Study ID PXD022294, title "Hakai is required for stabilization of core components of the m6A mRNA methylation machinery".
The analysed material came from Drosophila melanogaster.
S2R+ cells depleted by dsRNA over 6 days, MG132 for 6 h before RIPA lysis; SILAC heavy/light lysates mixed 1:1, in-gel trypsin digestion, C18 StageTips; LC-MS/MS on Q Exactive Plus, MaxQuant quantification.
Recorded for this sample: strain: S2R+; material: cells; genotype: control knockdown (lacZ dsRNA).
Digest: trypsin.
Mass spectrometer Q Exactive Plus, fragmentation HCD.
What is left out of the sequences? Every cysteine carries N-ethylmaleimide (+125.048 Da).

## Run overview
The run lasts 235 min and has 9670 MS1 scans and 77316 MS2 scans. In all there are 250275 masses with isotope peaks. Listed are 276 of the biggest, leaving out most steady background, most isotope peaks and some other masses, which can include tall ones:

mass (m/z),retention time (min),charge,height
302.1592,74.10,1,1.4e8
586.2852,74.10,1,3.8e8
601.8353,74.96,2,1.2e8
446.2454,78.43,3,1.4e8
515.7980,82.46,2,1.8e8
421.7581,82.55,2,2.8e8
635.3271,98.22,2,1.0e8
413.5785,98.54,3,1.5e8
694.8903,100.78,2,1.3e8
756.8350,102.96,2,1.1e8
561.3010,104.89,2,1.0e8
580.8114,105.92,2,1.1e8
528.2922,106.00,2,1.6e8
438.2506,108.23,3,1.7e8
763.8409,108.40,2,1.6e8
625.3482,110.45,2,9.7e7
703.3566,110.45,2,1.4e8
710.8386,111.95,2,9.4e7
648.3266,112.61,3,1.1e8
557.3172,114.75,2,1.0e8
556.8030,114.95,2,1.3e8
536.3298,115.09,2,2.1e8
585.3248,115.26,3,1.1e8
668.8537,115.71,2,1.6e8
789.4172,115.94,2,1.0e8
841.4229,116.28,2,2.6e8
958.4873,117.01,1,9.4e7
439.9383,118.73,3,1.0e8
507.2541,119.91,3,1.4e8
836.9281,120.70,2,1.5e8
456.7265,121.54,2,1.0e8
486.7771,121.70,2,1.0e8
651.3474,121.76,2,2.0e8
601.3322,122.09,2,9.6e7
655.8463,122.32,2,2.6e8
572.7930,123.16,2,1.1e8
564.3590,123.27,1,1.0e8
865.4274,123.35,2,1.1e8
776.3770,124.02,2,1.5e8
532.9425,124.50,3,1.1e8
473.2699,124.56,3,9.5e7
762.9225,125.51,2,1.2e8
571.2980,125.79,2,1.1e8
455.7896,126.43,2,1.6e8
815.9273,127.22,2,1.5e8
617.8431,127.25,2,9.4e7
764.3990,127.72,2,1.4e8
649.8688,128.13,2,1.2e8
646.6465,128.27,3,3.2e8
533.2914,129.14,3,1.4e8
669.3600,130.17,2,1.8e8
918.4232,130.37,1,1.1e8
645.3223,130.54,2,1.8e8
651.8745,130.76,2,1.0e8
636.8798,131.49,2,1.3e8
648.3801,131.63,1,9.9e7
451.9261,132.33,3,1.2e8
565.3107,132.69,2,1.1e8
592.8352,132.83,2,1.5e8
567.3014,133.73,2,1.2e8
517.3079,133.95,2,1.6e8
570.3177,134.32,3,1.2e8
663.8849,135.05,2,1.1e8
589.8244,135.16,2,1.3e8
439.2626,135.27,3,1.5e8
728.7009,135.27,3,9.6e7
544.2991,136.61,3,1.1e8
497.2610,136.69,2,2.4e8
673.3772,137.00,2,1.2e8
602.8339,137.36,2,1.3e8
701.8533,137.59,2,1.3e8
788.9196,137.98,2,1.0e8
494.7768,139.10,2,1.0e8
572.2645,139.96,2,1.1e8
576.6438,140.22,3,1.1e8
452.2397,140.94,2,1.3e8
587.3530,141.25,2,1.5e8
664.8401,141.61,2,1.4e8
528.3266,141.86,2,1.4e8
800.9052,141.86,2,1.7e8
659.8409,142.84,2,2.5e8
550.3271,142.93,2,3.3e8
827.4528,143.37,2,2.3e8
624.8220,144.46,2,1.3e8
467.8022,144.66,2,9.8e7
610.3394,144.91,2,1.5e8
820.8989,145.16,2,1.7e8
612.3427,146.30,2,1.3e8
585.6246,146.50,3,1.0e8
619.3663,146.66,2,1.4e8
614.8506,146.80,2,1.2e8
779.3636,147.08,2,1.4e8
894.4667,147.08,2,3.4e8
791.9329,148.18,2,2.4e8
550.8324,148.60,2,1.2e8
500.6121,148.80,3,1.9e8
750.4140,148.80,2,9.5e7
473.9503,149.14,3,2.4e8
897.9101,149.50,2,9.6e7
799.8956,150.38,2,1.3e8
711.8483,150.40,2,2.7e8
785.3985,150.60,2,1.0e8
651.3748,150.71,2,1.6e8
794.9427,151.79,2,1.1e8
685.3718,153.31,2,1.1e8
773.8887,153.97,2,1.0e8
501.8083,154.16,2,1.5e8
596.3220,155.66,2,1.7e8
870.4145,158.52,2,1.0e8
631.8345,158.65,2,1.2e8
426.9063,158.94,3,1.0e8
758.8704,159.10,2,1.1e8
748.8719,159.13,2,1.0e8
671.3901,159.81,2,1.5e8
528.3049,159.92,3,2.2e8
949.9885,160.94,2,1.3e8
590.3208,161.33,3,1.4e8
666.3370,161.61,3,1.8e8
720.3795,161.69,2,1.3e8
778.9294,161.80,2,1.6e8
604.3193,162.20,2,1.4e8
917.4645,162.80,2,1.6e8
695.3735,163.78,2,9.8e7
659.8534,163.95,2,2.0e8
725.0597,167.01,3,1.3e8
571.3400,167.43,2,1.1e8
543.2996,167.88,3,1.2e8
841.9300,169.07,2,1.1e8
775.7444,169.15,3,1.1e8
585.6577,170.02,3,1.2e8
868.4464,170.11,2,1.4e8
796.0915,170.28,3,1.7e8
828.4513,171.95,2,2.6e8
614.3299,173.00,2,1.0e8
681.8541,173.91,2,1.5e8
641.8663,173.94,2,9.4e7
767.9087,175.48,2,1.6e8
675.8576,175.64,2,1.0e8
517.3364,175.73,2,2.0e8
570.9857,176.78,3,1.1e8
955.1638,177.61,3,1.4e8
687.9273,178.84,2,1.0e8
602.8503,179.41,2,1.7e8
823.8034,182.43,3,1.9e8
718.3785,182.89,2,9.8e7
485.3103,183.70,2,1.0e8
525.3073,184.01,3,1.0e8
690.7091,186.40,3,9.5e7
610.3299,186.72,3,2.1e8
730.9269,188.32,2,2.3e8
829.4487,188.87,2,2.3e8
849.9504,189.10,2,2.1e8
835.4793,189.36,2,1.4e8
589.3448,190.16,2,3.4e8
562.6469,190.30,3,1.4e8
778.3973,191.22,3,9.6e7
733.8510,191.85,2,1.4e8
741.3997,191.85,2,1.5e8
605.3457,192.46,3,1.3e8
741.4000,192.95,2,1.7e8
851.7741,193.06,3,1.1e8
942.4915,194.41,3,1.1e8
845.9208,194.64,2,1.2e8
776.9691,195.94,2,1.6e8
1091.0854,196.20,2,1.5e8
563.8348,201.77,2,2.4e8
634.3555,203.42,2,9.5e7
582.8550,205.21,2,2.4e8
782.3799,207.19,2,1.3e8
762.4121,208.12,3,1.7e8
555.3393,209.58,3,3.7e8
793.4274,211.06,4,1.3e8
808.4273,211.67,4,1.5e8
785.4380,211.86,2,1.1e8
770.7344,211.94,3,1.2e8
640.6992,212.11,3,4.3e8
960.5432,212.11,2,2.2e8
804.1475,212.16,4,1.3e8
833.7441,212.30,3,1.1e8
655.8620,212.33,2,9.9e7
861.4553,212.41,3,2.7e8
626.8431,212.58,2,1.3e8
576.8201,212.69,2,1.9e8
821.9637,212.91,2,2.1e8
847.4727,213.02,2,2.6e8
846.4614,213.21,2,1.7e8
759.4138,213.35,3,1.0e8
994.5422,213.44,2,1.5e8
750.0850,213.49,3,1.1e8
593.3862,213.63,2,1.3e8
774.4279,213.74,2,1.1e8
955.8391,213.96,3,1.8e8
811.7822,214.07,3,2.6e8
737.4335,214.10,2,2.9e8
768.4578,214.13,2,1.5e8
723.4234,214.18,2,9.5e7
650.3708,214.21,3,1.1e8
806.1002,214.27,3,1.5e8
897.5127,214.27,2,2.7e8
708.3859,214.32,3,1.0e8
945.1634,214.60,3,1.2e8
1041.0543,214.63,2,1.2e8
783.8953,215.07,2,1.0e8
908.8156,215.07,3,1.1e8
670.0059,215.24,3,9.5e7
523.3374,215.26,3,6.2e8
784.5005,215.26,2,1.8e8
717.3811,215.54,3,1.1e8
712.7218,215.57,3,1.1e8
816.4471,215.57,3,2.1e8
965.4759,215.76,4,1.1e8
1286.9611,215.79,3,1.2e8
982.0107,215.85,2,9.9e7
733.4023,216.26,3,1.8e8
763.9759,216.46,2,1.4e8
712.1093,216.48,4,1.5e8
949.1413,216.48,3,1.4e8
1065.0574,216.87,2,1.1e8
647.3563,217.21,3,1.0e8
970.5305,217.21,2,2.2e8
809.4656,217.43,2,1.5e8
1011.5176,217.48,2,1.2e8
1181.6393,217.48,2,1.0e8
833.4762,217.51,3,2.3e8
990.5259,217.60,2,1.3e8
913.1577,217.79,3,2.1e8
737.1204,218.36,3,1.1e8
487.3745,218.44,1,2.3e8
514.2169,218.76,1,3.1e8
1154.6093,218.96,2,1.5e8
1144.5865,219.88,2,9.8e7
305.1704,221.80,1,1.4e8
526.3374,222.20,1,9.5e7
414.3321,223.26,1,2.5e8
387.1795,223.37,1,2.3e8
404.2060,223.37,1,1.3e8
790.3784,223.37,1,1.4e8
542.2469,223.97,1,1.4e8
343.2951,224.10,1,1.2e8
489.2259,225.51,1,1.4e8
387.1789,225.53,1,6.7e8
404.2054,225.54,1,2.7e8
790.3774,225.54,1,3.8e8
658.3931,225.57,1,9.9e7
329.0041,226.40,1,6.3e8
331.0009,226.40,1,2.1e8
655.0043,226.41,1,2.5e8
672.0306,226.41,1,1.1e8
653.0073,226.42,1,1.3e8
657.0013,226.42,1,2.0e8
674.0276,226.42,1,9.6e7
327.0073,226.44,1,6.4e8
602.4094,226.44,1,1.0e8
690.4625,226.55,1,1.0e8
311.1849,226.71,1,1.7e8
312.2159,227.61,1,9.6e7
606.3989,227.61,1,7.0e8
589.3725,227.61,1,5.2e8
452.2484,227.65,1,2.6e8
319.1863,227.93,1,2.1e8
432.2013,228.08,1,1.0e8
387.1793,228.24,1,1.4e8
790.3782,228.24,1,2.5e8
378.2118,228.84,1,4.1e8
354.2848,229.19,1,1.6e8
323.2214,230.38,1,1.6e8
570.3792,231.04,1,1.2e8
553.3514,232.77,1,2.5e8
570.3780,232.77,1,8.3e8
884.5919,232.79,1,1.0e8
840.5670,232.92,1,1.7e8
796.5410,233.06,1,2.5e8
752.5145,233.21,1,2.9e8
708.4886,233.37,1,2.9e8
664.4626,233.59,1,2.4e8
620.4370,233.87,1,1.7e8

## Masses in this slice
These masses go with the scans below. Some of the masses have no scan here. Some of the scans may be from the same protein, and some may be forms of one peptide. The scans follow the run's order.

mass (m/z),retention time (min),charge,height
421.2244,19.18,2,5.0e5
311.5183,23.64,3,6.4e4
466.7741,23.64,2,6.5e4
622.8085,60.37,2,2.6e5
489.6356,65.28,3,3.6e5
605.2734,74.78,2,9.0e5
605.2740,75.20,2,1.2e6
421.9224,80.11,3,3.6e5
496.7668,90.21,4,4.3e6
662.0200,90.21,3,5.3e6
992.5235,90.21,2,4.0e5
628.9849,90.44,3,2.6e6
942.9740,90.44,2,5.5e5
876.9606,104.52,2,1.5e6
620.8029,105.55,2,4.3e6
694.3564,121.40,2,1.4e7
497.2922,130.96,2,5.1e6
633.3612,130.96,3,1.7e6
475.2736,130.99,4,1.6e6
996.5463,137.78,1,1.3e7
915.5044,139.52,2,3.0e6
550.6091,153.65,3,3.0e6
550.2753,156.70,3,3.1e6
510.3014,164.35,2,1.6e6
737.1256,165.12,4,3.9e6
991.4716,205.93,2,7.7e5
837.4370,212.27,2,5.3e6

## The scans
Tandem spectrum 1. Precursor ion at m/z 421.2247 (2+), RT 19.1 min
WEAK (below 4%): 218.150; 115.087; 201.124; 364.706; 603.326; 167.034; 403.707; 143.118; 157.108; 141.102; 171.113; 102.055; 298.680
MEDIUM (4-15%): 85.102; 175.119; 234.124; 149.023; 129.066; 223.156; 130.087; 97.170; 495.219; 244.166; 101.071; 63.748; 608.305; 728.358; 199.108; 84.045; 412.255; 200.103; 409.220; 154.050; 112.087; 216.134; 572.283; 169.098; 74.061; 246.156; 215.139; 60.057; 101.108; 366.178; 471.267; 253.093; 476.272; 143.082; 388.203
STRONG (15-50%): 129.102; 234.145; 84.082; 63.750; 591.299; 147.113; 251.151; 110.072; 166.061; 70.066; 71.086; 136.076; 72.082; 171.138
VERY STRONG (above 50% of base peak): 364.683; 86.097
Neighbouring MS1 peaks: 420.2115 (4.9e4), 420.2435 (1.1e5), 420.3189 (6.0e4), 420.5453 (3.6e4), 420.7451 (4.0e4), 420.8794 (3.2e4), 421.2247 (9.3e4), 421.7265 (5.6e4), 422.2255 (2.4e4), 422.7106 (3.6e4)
Peptide: IHDLESK
ID confidence: near certain
Annotated peaks:
84.05	immonium E-H2O
84.08	immonium K-NH3
86.10	immonium L/I
101.11	immonium K
102.06	immonium E
110.07	immonium H
129.10	y1-H2O
130.09	y1-NH3
147.11	y1
216.13	y2-H2O
223.16	a2
234.15	y2
251.15	b2
253.09	HD internal
364.68	y6²⁺
366.18	b3
476.27	y4
495.22	HDLE internal
591.30	y5
608.31	b5
728.36	y6

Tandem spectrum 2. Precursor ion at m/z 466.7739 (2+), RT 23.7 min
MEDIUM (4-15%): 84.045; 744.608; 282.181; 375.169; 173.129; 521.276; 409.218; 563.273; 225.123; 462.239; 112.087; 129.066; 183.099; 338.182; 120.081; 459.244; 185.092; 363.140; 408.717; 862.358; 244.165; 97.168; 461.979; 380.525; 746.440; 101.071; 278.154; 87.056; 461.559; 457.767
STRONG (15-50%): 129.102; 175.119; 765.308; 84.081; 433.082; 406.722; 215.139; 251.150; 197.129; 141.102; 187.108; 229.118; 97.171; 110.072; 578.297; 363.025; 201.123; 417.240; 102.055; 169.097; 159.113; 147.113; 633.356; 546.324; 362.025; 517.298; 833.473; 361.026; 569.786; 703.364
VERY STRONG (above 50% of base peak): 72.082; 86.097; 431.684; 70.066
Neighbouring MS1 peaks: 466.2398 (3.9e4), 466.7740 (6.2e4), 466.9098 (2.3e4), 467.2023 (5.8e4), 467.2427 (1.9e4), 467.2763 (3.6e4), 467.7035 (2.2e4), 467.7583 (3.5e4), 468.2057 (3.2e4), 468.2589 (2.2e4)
Peptide: VSLSPSSKK
ID confidence: very likely
Annotated peaks:
70.07	immonium P
72.08	immonium V
84.08	immonium K-NH3
86.10	immonium L/I
129.10	y1-H2O
147.11	y1
159.11	a2
169.10	b2-H2O
187.11	b2
282.18	b3-H2O
417.24	y8²⁺
457.77	prec-H2O²⁺
546.32	y5
633.36	y6
746.44	y7
833.47	y8

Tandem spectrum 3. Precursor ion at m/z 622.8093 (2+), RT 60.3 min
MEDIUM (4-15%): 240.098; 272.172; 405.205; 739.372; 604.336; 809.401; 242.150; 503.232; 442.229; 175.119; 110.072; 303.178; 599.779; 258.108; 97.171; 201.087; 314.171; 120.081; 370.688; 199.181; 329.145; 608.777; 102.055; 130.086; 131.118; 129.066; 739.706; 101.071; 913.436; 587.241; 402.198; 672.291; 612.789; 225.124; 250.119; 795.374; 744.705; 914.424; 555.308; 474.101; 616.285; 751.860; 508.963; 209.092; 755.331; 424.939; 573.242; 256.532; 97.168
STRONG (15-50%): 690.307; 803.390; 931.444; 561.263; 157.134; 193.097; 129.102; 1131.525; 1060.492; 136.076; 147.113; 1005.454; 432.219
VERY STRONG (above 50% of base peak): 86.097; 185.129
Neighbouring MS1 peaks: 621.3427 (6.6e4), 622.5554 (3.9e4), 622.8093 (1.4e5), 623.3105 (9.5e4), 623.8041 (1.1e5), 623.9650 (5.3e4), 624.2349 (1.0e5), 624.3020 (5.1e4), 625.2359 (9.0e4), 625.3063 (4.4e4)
Peptide: IAEQLEEEQR
ID confidence: near certain
Annotated peaks:
86.10	immonium L/I
101.07	immonium Q
102.06	immonium E
157.13	a2
175.12	y1
185.13	b2
201.09	AE internal
240.10	EQ-H2O internal
242.15	QL internal
258.11	EQ internal
303.18	y2
314.17	b3
329.15	AEQ internal
402.20	y6²⁺
432.22	y3
442.23	b4
561.26	y4
672.29	y5-H2O
690.31	y5
803.39	y6
913.44	y7-H2O
914.42	y7-NH3
931.44	y7
1060.49	y8
1131.53	y9

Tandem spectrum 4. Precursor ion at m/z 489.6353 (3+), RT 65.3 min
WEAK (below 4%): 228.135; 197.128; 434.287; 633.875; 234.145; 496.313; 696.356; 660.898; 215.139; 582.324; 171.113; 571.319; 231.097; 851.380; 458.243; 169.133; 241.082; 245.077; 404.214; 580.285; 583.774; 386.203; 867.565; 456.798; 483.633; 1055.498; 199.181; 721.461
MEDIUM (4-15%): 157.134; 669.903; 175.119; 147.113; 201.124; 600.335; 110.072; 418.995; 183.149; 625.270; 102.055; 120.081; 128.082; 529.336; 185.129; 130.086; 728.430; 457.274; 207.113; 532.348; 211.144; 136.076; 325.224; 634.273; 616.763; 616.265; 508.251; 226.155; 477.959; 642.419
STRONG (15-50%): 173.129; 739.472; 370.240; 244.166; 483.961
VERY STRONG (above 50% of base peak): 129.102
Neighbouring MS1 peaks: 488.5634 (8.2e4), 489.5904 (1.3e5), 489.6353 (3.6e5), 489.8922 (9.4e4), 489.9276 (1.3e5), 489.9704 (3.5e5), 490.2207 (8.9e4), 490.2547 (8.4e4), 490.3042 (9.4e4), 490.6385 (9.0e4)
Peptide: KSSTPVKPILATPK
ID confidence: near certain
Annotated peaks:
129.10	y1-H2O
130.09	y1-NH3
147.11	y1
226.16	y2-H2O
244.17	y2
325.22	PVK internal
370.24	y7²⁺
386.20	b4-H2O
404.21	b4
434.29	y8²⁺
483.63	prec-H2O³⁺
483.96	prec-NH3³⁺
496.31	PILAT internal
529.34	y5
532.35	y10²⁺
582.32	b6-H2O
600.34	b6
642.42	y6
660.90	b13²⁺
669.90	y13²⁺
721.46	y7-H2O
728.43	b7
739.47	y7
867.57	y8

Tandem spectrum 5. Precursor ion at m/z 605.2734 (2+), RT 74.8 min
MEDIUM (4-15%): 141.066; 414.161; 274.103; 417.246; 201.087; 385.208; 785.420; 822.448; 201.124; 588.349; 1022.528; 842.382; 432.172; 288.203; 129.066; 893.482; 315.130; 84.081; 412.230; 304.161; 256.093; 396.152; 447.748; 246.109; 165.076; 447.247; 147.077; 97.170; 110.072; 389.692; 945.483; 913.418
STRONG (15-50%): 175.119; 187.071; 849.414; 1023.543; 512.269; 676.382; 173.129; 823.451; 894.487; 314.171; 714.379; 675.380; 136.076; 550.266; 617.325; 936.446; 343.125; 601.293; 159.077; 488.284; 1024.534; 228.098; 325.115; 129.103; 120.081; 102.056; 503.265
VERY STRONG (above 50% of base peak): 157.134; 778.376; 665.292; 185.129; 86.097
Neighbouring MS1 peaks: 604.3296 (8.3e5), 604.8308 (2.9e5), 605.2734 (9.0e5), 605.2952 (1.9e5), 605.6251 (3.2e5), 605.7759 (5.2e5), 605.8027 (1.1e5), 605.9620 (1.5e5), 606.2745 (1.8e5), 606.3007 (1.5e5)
Peptide: ADSSALDDM(ox)LR
ID confidence: near certain
Annotated peaks:
86.10	immonium L/I
159.08	a2
175.12	y1
187.07	b2
246.11	a3
256.09	b3-H2O
274.10	b3
288.20	y2
343.13	b4-H2O
389.69	y6²⁺
414.16	b5-H2O
432.17	b5
550.27	y4
601.29	y5-CH4SO
665.29	y5
714.38	y6-CH4SO
778.38	y6
785.42	y7-CH4SO
849.41	y7
936.45	y8
Further peaks fit a co-eluting peptide: AIEAFSGEVKR/2 at m/z 603.83, with b2 185.13, b3 314.17, b4 385.21, y5 588.35, y6 675.38, y7 822.45, y8 893.48, y9 1022.53

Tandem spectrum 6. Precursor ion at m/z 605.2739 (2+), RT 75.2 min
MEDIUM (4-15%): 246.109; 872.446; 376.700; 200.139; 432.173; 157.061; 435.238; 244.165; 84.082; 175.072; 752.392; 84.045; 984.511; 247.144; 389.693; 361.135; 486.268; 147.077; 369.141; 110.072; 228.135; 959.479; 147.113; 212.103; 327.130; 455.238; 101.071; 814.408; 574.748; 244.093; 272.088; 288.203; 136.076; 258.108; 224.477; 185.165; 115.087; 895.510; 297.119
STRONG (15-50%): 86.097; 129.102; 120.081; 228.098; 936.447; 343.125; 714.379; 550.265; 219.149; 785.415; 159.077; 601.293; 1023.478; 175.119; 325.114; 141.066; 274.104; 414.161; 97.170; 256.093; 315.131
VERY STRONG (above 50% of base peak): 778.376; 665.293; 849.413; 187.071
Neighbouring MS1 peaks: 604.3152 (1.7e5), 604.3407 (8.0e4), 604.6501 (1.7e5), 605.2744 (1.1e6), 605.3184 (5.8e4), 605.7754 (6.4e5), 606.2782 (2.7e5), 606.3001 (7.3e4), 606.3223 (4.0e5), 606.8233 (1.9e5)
Same precursor as scan 5 and at about the same time. Shared peaks include scan 5's y1, y2, y4, y5, y6, y6²⁺, y7 and y8.
Peptide: ADSSALDDM(ox)LR
ID confidence: near certain
Annotated peaks:
86.10	immonium L/I
147.08	SS-CO internal
157.06	SS-H2O internal
159.08	a2
175.07	SS internal
175.12	y1
187.07	b2
246.11	a3
256.09	b3-H2O
274.10	b3
288.20	y2
343.13	b4-H2O
361.14	b4
389.69	y6²⁺
414.16	b5-H2O
432.17	b5
435.24	y3
486.27	y4-CH4SO
550.27	y4
601.29	y5-CH4SO
665.29	y5
714.38	y6-CH4SO
778.38	y6
785.42	y7-CH4SO
849.41	y7
872.45	y8-CH4SO
936.45	y8
959.48	y9-CH4SO
1023.48	y9

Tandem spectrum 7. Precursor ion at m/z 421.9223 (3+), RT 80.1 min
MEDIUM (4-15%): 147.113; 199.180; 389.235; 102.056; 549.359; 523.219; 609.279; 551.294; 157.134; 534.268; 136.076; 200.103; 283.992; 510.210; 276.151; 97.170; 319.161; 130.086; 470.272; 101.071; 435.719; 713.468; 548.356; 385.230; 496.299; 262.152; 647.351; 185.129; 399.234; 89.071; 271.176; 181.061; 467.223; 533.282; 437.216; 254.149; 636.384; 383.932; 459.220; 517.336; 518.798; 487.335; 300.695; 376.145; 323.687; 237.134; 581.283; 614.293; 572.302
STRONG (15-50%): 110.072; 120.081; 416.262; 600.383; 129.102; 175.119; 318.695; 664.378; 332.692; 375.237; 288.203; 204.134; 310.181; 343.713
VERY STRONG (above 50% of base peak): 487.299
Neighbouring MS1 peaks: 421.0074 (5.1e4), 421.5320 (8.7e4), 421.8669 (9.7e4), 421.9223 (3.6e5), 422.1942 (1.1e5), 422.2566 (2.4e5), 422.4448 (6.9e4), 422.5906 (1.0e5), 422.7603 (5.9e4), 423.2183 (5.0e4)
Peptide: KVHGELLAQLR
ID confidence: near certain
Annotated peaks:
101.07	immonium Q
102.06	immonium E
110.07	immonium H
157.13	LA-CO internal
175.12	y1
185.13	LA internal
200.10	AQ internal
237.13	VH internal
271.18	y2-NH3
276.15	b5²⁺
288.20	y2
300.70	y5²⁺
323.69	b6-H2O²⁺
332.69	b6²⁺
389.24	b7²⁺
399.23	y3-NH3
416.26	y3
437.22	HGEL internal
470.27	y4-NH3
487.30	y4
518.80	y9²⁺
533.28	b5-H2O
534.27	b5-NH3
551.29	b5
600.38	y5
636.38	a6
647.35	b6-NH3
664.38	b6
713.47	y6

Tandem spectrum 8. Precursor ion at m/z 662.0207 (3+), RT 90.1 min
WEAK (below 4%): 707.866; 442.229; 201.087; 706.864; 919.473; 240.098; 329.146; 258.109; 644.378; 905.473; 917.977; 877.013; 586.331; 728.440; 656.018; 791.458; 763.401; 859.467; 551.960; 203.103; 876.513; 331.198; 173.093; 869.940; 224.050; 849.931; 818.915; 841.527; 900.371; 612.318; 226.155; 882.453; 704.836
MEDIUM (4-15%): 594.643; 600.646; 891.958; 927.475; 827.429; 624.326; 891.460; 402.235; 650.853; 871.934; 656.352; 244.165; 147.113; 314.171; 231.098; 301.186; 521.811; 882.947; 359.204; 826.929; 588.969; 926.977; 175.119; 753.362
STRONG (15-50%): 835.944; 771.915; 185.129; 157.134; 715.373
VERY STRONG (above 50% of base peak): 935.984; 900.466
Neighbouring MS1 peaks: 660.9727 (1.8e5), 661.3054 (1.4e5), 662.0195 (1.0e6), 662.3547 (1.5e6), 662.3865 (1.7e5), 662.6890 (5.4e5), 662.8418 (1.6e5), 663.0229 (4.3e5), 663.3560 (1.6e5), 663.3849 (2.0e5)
Compared with scan 3, the neutral mass is about 739.44 Da heavier. The peaks in common include scan 3's b2, b3 and b4. Shifted by that mass, divided by the ion's charge: that scan's y6²⁺ to 771.92 (y12²⁺ here).
Peptide: IAEQLEEEQRLRENVK
ID confidence: near certain
Annotated peaks:
147.11	y1
157.13	a2
173.09	AE-CO internal
185.13	b2
201.09	AE internal
240.10	EQ-H2O internal
258.11	EQ internal
314.17	b3
329.15	AEQ internal
442.23	b4
521.81	y8²⁺
586.33	y9²⁺
600.65	y14³⁺
624.33	y15³⁺
650.85	y10²⁺
656.02	prec-H2O³⁺
706.86	y11-NH3²⁺
715.37	y11²⁺
763.40	y12-NH3²⁺
771.92	y12²⁺
827.43	y13-NH3²⁺
835.94	y13²⁺
869.94	b14²⁺
891.46	y14-H2O²⁺
891.96	y14-NH3²⁺
900.47	y14²⁺
919.47	b15²⁺
926.98	y15-H2O²⁺
927.48	y15-NH3²⁺
935.98	y15²⁺

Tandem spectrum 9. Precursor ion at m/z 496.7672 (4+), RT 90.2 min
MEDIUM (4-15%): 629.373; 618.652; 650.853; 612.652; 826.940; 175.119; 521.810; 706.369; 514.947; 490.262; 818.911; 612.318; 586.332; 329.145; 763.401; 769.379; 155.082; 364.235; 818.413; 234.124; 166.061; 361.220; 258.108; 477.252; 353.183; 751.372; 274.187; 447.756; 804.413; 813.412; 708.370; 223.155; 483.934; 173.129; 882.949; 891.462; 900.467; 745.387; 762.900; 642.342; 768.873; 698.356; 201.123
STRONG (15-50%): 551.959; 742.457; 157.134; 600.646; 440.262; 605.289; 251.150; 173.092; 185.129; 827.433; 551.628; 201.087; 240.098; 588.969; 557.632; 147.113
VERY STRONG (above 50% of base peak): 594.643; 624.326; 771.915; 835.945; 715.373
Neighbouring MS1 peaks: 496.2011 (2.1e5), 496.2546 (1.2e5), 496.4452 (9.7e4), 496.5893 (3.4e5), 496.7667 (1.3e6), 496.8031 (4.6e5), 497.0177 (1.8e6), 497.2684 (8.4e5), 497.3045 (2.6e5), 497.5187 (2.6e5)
Same neutral mass as scan 8, in a different charge state and at about the same time. Recurring here: that scan's y9²⁺, y10²⁺, y11²⁺, y12²⁺, y13²⁺, y14²⁺, y14³⁺ and y15³⁺.
Peptide: IAEQLEEEQRLRENVK
ID confidence: near certain
Annotated peaks:
147.11	y1
157.13	a2
173.09	AE-CO internal
185.13	b2
201.09	AE internal
240.10	EQ-H2O internal
258.11	EQ internal
329.15	AEQ internal
477.25	y11³⁺
514.95	y12³⁺
521.81	y8²⁺
557.63	y13³⁺
586.33	y9²⁺
600.65	y14³⁺
605.29	b10-NH3²⁺
624.33	y15³⁺
642.34	y10-NH3²⁺
650.85	y10²⁺
706.37	y11-H2O²⁺
715.37	y11²⁺
763.40	y12-NH3²⁺
771.92	y12²⁺
826.94	y13-H2O²⁺
827.43	y13-NH3²⁺
835.95	y13²⁺
891.46	y14-H2O²⁺
900.47	y14²⁺

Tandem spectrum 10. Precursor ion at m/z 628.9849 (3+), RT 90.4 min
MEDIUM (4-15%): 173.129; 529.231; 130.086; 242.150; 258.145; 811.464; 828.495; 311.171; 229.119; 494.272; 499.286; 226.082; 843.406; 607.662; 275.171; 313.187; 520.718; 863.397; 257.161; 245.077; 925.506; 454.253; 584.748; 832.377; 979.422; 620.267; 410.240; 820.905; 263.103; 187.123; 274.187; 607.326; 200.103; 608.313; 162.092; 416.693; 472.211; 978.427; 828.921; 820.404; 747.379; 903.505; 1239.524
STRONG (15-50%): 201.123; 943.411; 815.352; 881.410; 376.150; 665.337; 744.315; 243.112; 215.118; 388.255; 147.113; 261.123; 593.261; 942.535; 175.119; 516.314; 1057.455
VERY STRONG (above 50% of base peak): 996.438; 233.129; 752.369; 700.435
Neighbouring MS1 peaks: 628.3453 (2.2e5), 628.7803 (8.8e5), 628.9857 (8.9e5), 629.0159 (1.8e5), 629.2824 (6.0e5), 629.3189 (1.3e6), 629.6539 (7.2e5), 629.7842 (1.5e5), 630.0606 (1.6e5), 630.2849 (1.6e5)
Peptide: DLDREDAQNQALQLQK
ID confidence: near certain
Annotated peaks:
130.09	y1-NH3
147.11	y1
200.10	AQ internal
201.12	a2
229.12	b2
242.15	LQ internal
245.08	ED internal
257.16	y2-H2O
258.15	y2-NH3
275.17	y2
313.19	QAL internal
388.26	y3
472.21	b8²⁺
499.29	y4-NH3
516.31	y4
520.72	b9-NH3²⁺
529.23	b9²⁺
584.75	b10-NH3²⁺
593.26	b10²⁺
620.27	b11-NH3²⁺
700.44	y6
744.32	b6
811.46	y7-NH3
815.35	b7
820.40	y14-NH3²⁺
820.91	y14-NH3²⁺+i
828.50	y7
828.92	y14²⁺
925.51	y8-NH3
942.54	y8
943.41	b8
1057.46	b9
1239.52	b11-NH3

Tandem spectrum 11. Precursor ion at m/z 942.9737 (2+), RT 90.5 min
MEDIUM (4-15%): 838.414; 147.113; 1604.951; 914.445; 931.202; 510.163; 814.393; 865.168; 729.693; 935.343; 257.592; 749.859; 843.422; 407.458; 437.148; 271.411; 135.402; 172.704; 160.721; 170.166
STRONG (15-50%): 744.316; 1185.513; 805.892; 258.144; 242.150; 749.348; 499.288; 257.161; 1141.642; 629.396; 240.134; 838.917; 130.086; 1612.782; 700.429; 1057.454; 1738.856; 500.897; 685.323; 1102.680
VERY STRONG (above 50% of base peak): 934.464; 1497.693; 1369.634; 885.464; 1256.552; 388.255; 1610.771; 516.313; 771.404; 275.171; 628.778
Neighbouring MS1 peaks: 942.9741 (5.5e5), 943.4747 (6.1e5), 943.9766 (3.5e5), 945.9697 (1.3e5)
The same neutral mass as scan 10, in a different charge state and at about the same time. The peaks in common include that scan's b6, b9, y1, y2, y3, y4 and y6.
Peptide: DLDREDAQNQALQLQK
ID confidence: near certain
Annotated peaks:
130.09	y1-NH3
147.11	y1
242.15	LQ internal
257.16	y2-H2O
258.14	y2-NH3
275.17	y2
388.26	y3
499.29	y4-NH3
516.31	y4
628.78	b11²⁺
629.40	y5
685.32	b12²⁺
700.43	y6
744.32	b6
749.35	b13²⁺
771.40	y13²⁺
805.89	b14²⁺
885.46	y15²⁺
934.46	prec-NH3²⁺
1057.45	b9
1141.64	y10
1185.51	b10
1256.55	b11
1369.63	b12
1497.69	b13
1610.77	b14

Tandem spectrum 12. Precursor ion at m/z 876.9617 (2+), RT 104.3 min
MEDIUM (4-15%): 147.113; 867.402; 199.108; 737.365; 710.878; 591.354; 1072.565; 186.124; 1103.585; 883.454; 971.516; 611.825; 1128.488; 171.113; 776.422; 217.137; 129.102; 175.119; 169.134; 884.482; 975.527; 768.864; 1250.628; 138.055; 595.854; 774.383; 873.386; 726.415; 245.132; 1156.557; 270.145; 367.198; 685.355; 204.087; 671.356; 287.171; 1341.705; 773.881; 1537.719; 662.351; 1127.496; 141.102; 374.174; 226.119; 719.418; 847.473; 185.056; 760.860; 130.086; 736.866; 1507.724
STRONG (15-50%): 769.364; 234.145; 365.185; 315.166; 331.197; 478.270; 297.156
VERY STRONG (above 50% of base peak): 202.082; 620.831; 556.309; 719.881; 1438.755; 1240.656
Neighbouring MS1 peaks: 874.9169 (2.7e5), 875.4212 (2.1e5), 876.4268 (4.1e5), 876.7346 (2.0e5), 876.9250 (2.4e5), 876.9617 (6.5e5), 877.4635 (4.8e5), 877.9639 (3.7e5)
Peptide: SNIPTPATSGTGIPQPSK
ID confidence: near certain
Annotated peaks:
129.10	y1-H2O
130.09	y1-NH3
147.11	y1
171.11	GI internal
185.06	b2-NH3
199.11	PT internal
202.08	b2
226.12	PQ internal
234.15	y2
270.15	TPA internal
287.17	a3
297.16	b3-H2O
315.17	b3
331.20	y3
367.20	PTPA internal
556.31	y5
611.83	y13-H2O²⁺
620.83	y13²⁺
662.35	y14-H2O²⁺
671.36	y14²⁺
710.88	y15-H2O²⁺
719.88	y15²⁺
726.42	y7
776.42	y16²⁺
884.48	y9
971.52	y10
1072.57	y11
1240.66	y13
1341.71	y14
1438.76	y15

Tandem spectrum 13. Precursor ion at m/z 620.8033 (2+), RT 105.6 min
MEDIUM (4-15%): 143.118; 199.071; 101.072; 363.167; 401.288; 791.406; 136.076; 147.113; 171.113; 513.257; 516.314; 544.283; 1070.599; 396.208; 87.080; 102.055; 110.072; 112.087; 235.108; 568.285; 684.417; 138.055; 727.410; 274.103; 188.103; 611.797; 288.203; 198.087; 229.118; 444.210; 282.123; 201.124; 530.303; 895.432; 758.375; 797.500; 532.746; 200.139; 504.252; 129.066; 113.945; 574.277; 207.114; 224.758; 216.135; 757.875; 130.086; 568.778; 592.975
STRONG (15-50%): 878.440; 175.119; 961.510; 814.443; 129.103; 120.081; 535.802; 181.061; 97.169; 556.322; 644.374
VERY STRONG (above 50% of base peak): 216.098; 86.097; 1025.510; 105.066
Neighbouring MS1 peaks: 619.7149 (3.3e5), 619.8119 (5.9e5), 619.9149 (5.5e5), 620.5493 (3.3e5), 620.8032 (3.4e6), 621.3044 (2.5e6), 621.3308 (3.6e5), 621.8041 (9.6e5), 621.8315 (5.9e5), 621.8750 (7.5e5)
Peptide: SQFSM(ox)QDLLR
ID confidence: near certain
Annotated peaks:
86.10	immonium L/I
101.07	immonium Q
112.09	immonium R-NH3
120.08	immonium F
175.12	y1
188.10	a2
198.09	b2-H2O
199.07	b2-NH3
201.12	DL-CO internal
207.11	FS-CO internal
216.10	b2
229.12	DL internal
235.11	FS internal
288.20	y2
363.17	b3
396.21	y6²⁺
401.29	y3
504.25	y8-H2O²⁺
513.26	y8²⁺
516.31	y4
568.29	y9-H2O²⁺
568.78	y9-NH3²⁺
611.80	prec-H2O²⁺
644.37	y5
727.41	y6-CH4SO
791.41	y6
814.44	y7-CH4SO
878.44	y7
961.51	y8-CH4SO
1025.51	y8

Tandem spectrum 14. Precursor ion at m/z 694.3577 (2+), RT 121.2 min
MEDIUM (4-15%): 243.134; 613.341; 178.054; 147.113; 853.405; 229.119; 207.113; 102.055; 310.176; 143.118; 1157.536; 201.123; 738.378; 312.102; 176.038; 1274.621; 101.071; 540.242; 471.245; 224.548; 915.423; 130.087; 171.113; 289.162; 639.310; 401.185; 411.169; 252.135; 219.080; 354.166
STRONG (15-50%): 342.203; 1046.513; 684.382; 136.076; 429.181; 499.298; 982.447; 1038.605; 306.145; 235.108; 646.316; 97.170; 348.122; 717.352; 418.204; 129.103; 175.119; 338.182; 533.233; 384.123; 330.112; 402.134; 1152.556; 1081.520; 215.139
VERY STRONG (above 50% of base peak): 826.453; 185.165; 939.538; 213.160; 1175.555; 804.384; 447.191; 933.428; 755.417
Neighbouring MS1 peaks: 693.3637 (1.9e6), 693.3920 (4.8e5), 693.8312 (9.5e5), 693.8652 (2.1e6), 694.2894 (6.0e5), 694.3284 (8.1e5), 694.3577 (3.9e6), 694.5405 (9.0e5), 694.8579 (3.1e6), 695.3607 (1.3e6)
Peptide: IVELESALDNER
ID confidence: near certain
Annotated peaks:
102.06	immonium E
175.12	y1
185.17	a2
213.16	b2
342.20	b3
418.20	y3
471.25	VELE internal
533.23	y4
646.32	y5
717.35	y6
804.38	y7
915.42	y8-H2O
933.43	y8
1046.51	y9
1157.54	y10-H2O
1175.56	y10
1274.62	y11
Further peaks fit a co-eluting peptide: YAAVEDVVSDYR/2 at m/z 693.83, with b2 235.11, b3 306.15, y2 338.18, y4 540.24, y5 639.31, y6 738.38, y7 853.41, y8 982.45, y9 1081.52, y10 1152.56

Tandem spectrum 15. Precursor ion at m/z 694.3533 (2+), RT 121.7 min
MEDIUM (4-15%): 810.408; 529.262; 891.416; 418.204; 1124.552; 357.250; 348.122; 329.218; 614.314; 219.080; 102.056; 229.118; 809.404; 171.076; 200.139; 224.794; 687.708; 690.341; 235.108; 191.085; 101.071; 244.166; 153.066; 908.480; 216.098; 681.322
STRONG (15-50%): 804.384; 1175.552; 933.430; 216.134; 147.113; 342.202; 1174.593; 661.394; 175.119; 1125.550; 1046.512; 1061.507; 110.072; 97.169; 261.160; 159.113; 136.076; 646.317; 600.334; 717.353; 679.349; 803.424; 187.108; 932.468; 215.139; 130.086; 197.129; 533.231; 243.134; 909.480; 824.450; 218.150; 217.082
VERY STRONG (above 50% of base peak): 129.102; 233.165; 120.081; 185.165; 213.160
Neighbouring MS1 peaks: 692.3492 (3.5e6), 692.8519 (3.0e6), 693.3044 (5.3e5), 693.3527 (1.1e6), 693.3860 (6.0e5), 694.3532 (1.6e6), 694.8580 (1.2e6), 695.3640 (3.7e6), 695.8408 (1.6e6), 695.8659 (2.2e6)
The same precursor as scan 14 and at about the same time. Recurring here: that scan's y3, y4, y5, y6, y7, y8, y9 and y10.
Peptide: IVELESALDNER
ID confidence: very likely
Annotated peaks:
102.06	immonium E
175.12	y1
185.17	a2
213.16	b2
342.20	b3
418.20	y3
533.23	y4
646.32	y5
717.35	y6
804.38	y7
933.43	y8
1046.51	y9
1175.55	y10

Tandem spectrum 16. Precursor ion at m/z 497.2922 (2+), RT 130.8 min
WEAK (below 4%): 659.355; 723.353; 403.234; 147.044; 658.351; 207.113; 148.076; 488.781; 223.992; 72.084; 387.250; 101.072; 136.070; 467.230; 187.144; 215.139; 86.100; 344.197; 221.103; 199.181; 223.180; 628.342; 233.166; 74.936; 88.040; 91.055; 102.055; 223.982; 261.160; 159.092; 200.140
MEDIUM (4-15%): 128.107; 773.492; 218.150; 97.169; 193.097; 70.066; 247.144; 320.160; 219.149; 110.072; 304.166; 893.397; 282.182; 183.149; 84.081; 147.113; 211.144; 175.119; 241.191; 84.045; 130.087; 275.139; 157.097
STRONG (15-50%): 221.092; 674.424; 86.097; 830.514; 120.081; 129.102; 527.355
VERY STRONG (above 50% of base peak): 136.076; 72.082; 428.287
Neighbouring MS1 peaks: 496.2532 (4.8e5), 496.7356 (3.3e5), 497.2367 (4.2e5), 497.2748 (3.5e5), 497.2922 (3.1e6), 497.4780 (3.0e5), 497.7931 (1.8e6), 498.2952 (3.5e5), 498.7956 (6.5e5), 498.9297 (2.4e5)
Peptide: YGVFVPIAK
ID confidence: near certain
Annotated peaks:
70.07	immonium P
72.08	immonium V
84.08	immonium K-NH3
86.10	immonium L/I
120.08	immonium F
129.10	y1-H2O
130.09	y1-NH3
136.08	immonium Y
147.11	y1
157.10	GV internal
183.15	PI-CO internal
193.10	a2
200.14	y2-H2O
211.14	PI internal
218.15	y2
219.15	VF-CO internal
221.09	b2
247.14	VF internal
282.18	PIA internal
304.17	GVF internal
320.16	b3
344.20	FVP internal
387.25	y7²⁺
403.23	GVFV internal
428.29	y4
467.23	b4
488.78	prec-NH3²⁺
527.36	y5
674.42	y6
773.49	y7
830.51	y8

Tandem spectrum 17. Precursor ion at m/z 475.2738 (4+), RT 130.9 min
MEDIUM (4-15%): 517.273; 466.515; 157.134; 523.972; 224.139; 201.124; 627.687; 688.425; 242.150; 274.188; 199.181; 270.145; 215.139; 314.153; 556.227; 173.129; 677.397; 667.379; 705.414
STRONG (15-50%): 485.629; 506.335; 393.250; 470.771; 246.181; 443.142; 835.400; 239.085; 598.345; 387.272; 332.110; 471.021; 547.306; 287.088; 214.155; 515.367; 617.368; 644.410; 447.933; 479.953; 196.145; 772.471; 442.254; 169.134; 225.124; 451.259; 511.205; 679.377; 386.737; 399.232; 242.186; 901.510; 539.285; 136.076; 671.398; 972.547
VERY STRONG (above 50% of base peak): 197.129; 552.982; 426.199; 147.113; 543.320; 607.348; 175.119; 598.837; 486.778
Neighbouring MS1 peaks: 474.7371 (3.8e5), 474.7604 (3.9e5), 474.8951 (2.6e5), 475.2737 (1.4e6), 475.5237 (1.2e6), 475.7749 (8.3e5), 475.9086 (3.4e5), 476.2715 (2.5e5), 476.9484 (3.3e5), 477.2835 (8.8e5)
Peptide: QISDLKQLAEQEKLVR
ID confidence: near certain
Annotated peaks:
173.13	IS-CO internal
175.12	y1
201.12	IS internal
214.16	a2
224.14	b2-H2O
225.12	b2-NH3
242.15	b2
242.19	LK internal
274.19	y2
386.74	y6²⁺
387.27	y3
426.20	b4-H2O
442.25	y7-H2O²⁺
447.93	y11³⁺
451.26	y7²⁺
470.77	prec-H2O⁴⁺
471.02	prec-NH3⁴⁺
485.63	y12³⁺
486.78	y8²⁺
515.37	y4
523.97	y13³⁺
539.29	b5-H2O
543.32	y9²⁺
552.98	y14³⁺
598.35	y10-H2O²⁺
598.84	y10-NH3²⁺
607.35	y10²⁺
644.41	y5
667.38	b6-H2O
671.40	y11²⁺
772.47	y6
901.51	y7
972.55	y8

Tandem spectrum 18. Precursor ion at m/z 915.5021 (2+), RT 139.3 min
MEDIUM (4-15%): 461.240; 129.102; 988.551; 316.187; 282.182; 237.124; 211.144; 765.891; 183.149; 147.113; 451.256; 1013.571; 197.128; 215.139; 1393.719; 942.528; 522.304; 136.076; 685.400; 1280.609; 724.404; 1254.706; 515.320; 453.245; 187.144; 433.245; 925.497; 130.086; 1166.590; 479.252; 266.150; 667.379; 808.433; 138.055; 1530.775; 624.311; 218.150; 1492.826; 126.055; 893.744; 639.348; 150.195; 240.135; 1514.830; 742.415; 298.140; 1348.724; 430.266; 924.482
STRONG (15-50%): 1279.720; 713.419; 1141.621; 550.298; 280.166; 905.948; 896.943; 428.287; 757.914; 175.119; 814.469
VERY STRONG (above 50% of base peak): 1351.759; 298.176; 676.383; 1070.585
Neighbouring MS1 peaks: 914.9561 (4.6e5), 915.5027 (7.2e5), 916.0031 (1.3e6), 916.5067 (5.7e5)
Peptide: LTTYPLAGAQTPTSPLAK
ID confidence: near certain
Annotated peaks:
129.10	y1-H2O
130.09	y1-NH3
136.08	immonium Y
147.11	y1
183.15	PL-CO internal
187.14	a2
197.13	b2-H2O
211.14	PL internal
215.14	b2
218.15	y2
282.18	PLA internal
298.18	b3-H2O
316.19	b3
428.29	y4
451.26	a4
461.24	b4-H2O
479.25	b4
515.32	y5
667.38	y14-H2O²⁺
676.38	y14²⁺
713.42	y7
742.42	b7-H2O
757.91	y15²⁺
808.43	y16²⁺
814.47	y8
925.50	y9-NH3
942.53	y9
1013.57	y10
1070.59	y11
1141.62	y12
1254.71	y13
1351.76	y14
1514.83	y15

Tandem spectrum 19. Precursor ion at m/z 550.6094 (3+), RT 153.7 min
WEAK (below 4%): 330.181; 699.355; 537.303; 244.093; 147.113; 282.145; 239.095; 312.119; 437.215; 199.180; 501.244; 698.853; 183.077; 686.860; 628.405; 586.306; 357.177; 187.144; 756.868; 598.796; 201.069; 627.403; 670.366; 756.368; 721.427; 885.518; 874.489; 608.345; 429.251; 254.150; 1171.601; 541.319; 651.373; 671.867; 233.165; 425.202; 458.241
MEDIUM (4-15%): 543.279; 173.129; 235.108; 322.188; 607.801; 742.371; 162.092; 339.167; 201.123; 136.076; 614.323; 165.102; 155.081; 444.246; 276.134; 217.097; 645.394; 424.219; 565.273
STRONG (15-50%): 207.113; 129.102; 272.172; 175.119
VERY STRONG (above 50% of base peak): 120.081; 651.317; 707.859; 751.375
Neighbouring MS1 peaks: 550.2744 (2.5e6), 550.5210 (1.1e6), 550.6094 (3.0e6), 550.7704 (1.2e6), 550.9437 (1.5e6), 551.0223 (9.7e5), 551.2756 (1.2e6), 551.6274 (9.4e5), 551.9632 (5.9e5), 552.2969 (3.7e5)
Peptide: FSLSECGIENLRR at M+1
ID confidence: near certain
Annotated peaks:
120.08	immonium F
173.13	SL-CO internal
175.12	y1
201.12	SL internal
207.11	a2
217.10	b2-H2O
235.11	b2
244.09	EN internal
330.18	b3-H2O
339.17	IEN-H2O internal
357.18	IEN internal
429.25	y7²⁺
541.32	y4-NH3
543.28	y8²⁺
598.80	y9-H2O²⁺
607.80	y9²⁺
651.32	y10²⁺
670.37	y5-NH3
698.85	y11-H2O²⁺
699.36	y11-H2O²⁺+i
707.86	y11²⁺
742.37	y12-H2O²⁺
751.38	y12²⁺

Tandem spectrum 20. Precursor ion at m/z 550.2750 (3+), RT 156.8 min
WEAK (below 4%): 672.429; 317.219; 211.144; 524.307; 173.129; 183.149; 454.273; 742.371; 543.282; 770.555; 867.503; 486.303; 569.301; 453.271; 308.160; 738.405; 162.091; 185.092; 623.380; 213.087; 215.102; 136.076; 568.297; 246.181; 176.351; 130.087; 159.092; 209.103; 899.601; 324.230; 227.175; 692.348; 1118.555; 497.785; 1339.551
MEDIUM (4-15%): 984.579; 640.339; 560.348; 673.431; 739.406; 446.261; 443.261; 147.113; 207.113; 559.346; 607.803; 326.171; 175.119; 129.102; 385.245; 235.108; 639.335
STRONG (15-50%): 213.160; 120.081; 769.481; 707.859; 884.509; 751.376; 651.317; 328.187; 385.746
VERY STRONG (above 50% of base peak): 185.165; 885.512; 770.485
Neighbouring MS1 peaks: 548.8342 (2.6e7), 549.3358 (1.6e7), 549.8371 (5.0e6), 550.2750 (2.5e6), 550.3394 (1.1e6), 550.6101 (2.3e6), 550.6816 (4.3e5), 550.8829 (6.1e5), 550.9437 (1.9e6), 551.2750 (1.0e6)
Peptide: FSLSECGIENLRR
ID confidence: very likely
Annotated peaks:
120.08	immonium F
175.12	y1
207.11	a2
235.11	b2
543.28	y8²⁺
607.80	y9²⁺
651.32	y10²⁺
707.86	y11²⁺
742.37	y12-H2O²⁺
751.38	y12²⁺
Further peaks fit a co-eluting peptide: LVDPLLEAVK/2 at m/z 548.83, with y1 147.11, b2 213.16, y2 246.18, y3 317.22, b3 328.19, y4 446.26, y5 559.35, y6 672.43, y7 769.48, y8 884.51

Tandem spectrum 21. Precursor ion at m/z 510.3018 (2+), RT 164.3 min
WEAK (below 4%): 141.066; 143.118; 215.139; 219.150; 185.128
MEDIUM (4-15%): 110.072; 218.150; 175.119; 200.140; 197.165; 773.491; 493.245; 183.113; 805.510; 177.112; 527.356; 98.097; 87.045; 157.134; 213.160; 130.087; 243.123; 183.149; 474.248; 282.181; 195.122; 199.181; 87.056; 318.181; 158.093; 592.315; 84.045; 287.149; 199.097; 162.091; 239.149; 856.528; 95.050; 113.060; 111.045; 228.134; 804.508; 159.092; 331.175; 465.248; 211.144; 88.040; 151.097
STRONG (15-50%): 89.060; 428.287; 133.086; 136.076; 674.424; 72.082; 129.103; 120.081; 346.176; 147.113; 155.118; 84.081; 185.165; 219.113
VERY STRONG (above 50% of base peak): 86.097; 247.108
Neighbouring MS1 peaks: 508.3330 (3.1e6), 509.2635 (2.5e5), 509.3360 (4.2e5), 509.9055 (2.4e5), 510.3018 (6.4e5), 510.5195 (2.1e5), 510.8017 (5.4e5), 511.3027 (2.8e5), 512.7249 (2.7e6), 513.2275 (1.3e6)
Against scan 16, this peptide measures about 26.02 Da heavier. Recurring here: that scan's y1, y2, y4, y5, y6 and y7. Shifted by that mass: that scan's b2 to 247.11, b3 to 346.18, b4 to 493.25.
Peptide: (+26)-YGVFVPIAK
ID confidence: likely
Annotated peaks:
72.08	immonium V
84.08	immonium K-NH3
86.10	immonium L/I
120.08	immonium F
129.10	y1-H2O
130.09	y1-NH3
136.08	immonium Y
147.11	y1
157.13	IA-CO internal
162.09	a1
183.15	PI-CO internal
185.13	IA internal
200.14	y2-H2O
211.14	PI internal
218.15	y2
219.11	a2
247.11	b2
282.18	PIA internal
318.18	a3
346.18	b3
428.29	y4
465.25	a4
493.25	b4
527.36	y5
592.32	b5
674.42	y6
773.49	y7

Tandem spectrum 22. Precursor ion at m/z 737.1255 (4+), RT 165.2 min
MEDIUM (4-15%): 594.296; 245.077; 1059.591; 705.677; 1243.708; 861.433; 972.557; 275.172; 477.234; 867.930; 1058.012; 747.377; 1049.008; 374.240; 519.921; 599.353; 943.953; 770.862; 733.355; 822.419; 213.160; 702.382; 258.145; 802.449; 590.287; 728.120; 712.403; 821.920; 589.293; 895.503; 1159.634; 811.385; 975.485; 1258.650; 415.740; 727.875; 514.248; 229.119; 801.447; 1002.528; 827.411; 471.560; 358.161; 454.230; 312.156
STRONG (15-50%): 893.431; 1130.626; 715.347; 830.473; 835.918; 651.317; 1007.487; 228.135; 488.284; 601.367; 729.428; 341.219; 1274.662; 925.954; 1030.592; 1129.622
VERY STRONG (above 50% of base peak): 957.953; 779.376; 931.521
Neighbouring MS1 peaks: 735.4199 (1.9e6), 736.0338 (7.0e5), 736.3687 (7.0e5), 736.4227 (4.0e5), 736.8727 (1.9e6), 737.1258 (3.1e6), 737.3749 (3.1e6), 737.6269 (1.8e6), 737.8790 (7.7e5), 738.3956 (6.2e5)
Peptide: M(ox)RDEQIRELNQQLDEVTTQLNVQK at M+1
ID confidence: near certain
Annotated peaks:
228.14	LN internal
229.12	LD internal
245.08	DE internal
258.15	y2-NH3
275.17	y2
358.16	LDE internal
374.24	y3
415.74	y7²⁺
477.23	b11³⁺
488.28	y4
519.92	b12³⁺
594.30	b9²⁺
601.37	y5
651.32	b10²⁺
705.68	b17³⁺
712.40	y6-NH3
715.35	b11²⁺
729.43	y6
770.86	b12-NH3²⁺
779.38	b12²⁺
827.41	b13-NH3²⁺
830.47	y7
835.92	b13²⁺
893.43	b14²⁺
931.52	y8
957.95	b15²⁺
1007.49	b16²⁺
1030.59	y9
1049.01	b17-H2O²⁺
1058.01	b17²⁺
1159.63	y10
1274.66	y11

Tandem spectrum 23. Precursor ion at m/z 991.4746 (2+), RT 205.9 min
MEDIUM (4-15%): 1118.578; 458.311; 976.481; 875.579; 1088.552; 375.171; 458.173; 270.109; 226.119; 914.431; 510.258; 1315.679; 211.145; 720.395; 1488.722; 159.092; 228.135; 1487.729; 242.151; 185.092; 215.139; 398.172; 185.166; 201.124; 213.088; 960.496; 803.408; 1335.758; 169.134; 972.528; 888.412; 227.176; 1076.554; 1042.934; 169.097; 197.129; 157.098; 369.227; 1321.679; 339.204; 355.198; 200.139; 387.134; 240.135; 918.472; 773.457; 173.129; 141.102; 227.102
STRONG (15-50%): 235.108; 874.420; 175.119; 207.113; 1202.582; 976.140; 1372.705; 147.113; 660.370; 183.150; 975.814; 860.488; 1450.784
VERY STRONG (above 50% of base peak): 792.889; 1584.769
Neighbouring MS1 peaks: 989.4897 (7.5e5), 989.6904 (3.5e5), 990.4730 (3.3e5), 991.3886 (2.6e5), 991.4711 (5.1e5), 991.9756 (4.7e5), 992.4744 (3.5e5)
Peptide: SFYPDGLNCSISDLAVR
ID confidence: near certain
Annotated peaks:
173.13	SI-CO internal
175.12	y1
185.09	PD-CO internal
200.14	LN-CO internal
201.12	SI internal
207.11	a2
213.09	PD internal
228.14	LN internal
235.11	b2
270.11	PDG internal
398.17	b3
458.31	y4
660.37	y6
773.46	y7
792.89	y14²⁺
860.49	y8
874.42	y15²⁺
1088.55	y9
1202.58	y10
1315.68	y11
1372.71	y12
1487.73	y13
1488.72	y13+i
1584.77	y14

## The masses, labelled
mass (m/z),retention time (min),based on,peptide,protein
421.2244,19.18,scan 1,IHDLESK,CLIP-190
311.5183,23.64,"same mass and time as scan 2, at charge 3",VSLSPSSKK,CLIP-190
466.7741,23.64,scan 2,VSLSPSSKK,CLIP-190
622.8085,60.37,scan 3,IAEQLEEEQR,CLIP-190
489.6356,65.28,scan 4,KSSTPVKPILATPK,CLIP-190
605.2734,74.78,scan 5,ADSSALDDM(ox)LR,CLIP-190
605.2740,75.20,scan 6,ADSSALDDM(ox)LR,CLIP-190
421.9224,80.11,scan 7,KVHGELLAQLR,IP14411p (Q29QW3)
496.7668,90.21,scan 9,IAEQLEEEQRLRENVK,CLIP-190
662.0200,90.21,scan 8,IAEQLEEEQRLRENVK,CLIP-190
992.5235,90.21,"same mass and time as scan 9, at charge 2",IAEQLEEEQRLRENVK,CLIP-190
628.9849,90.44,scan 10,DLDREDAQNQALQLQK,CLIP-190
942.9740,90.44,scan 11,DLDREDAQNQALQLQK,CLIP-190
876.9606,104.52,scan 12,SNIPTPATSGTGIPQPSK,CLIP-190
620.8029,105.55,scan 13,SQFSM(ox)QDLLR,CLIP-190
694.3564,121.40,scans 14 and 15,IVELESALDNER,CLIP-190
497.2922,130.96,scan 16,YGVFVPIAK,CLIP-190
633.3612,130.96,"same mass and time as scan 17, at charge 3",QISDLKQLAEQEKLVR,CLIP-190
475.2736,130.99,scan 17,QISDLKQLAEQEKLVR,CLIP-190
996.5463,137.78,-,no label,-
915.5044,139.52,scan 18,LTTYPLAGAQTPTSPLAK,CLIP-190
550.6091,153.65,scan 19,FSLSECGIENLRR at M+1,CLIP-190
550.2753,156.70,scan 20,FSLSECGIENLRR,CLIP-190
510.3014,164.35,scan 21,(+26)-YGVFVPIAK (uncertain),"CLIP-190, if the peptide is right"
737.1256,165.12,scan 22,M(ox)RDEQIRELNQQLDEVTTQLNVQK at M+1,CLIP-190
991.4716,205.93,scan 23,SFYPDGLNCSISDLAVR,IP14411p (Q29QW3)
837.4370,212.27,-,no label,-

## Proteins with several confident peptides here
- Scans 1, 2, 3, 4, 5, 6, 8, 9, 10, 11, 12, 13, 14, 15, 16, 17, 18, 19, 20 and 22: 15 peptides of Restin homolog (CLIP-190, Q9VJE5). These scans cover residues 38-55, 189-206, 297-314, 351-374, 388-403, 412-423, 454-460, 508-523, 546-558, 626-660 and 700-715 of its 1690 residues. Scan 21 may belong here too.
- Scans 7 and 23: 2 peptides of IP14411p (Q29QW3). These scans cover residues 104-114 and 546-562 of its 1455 residues.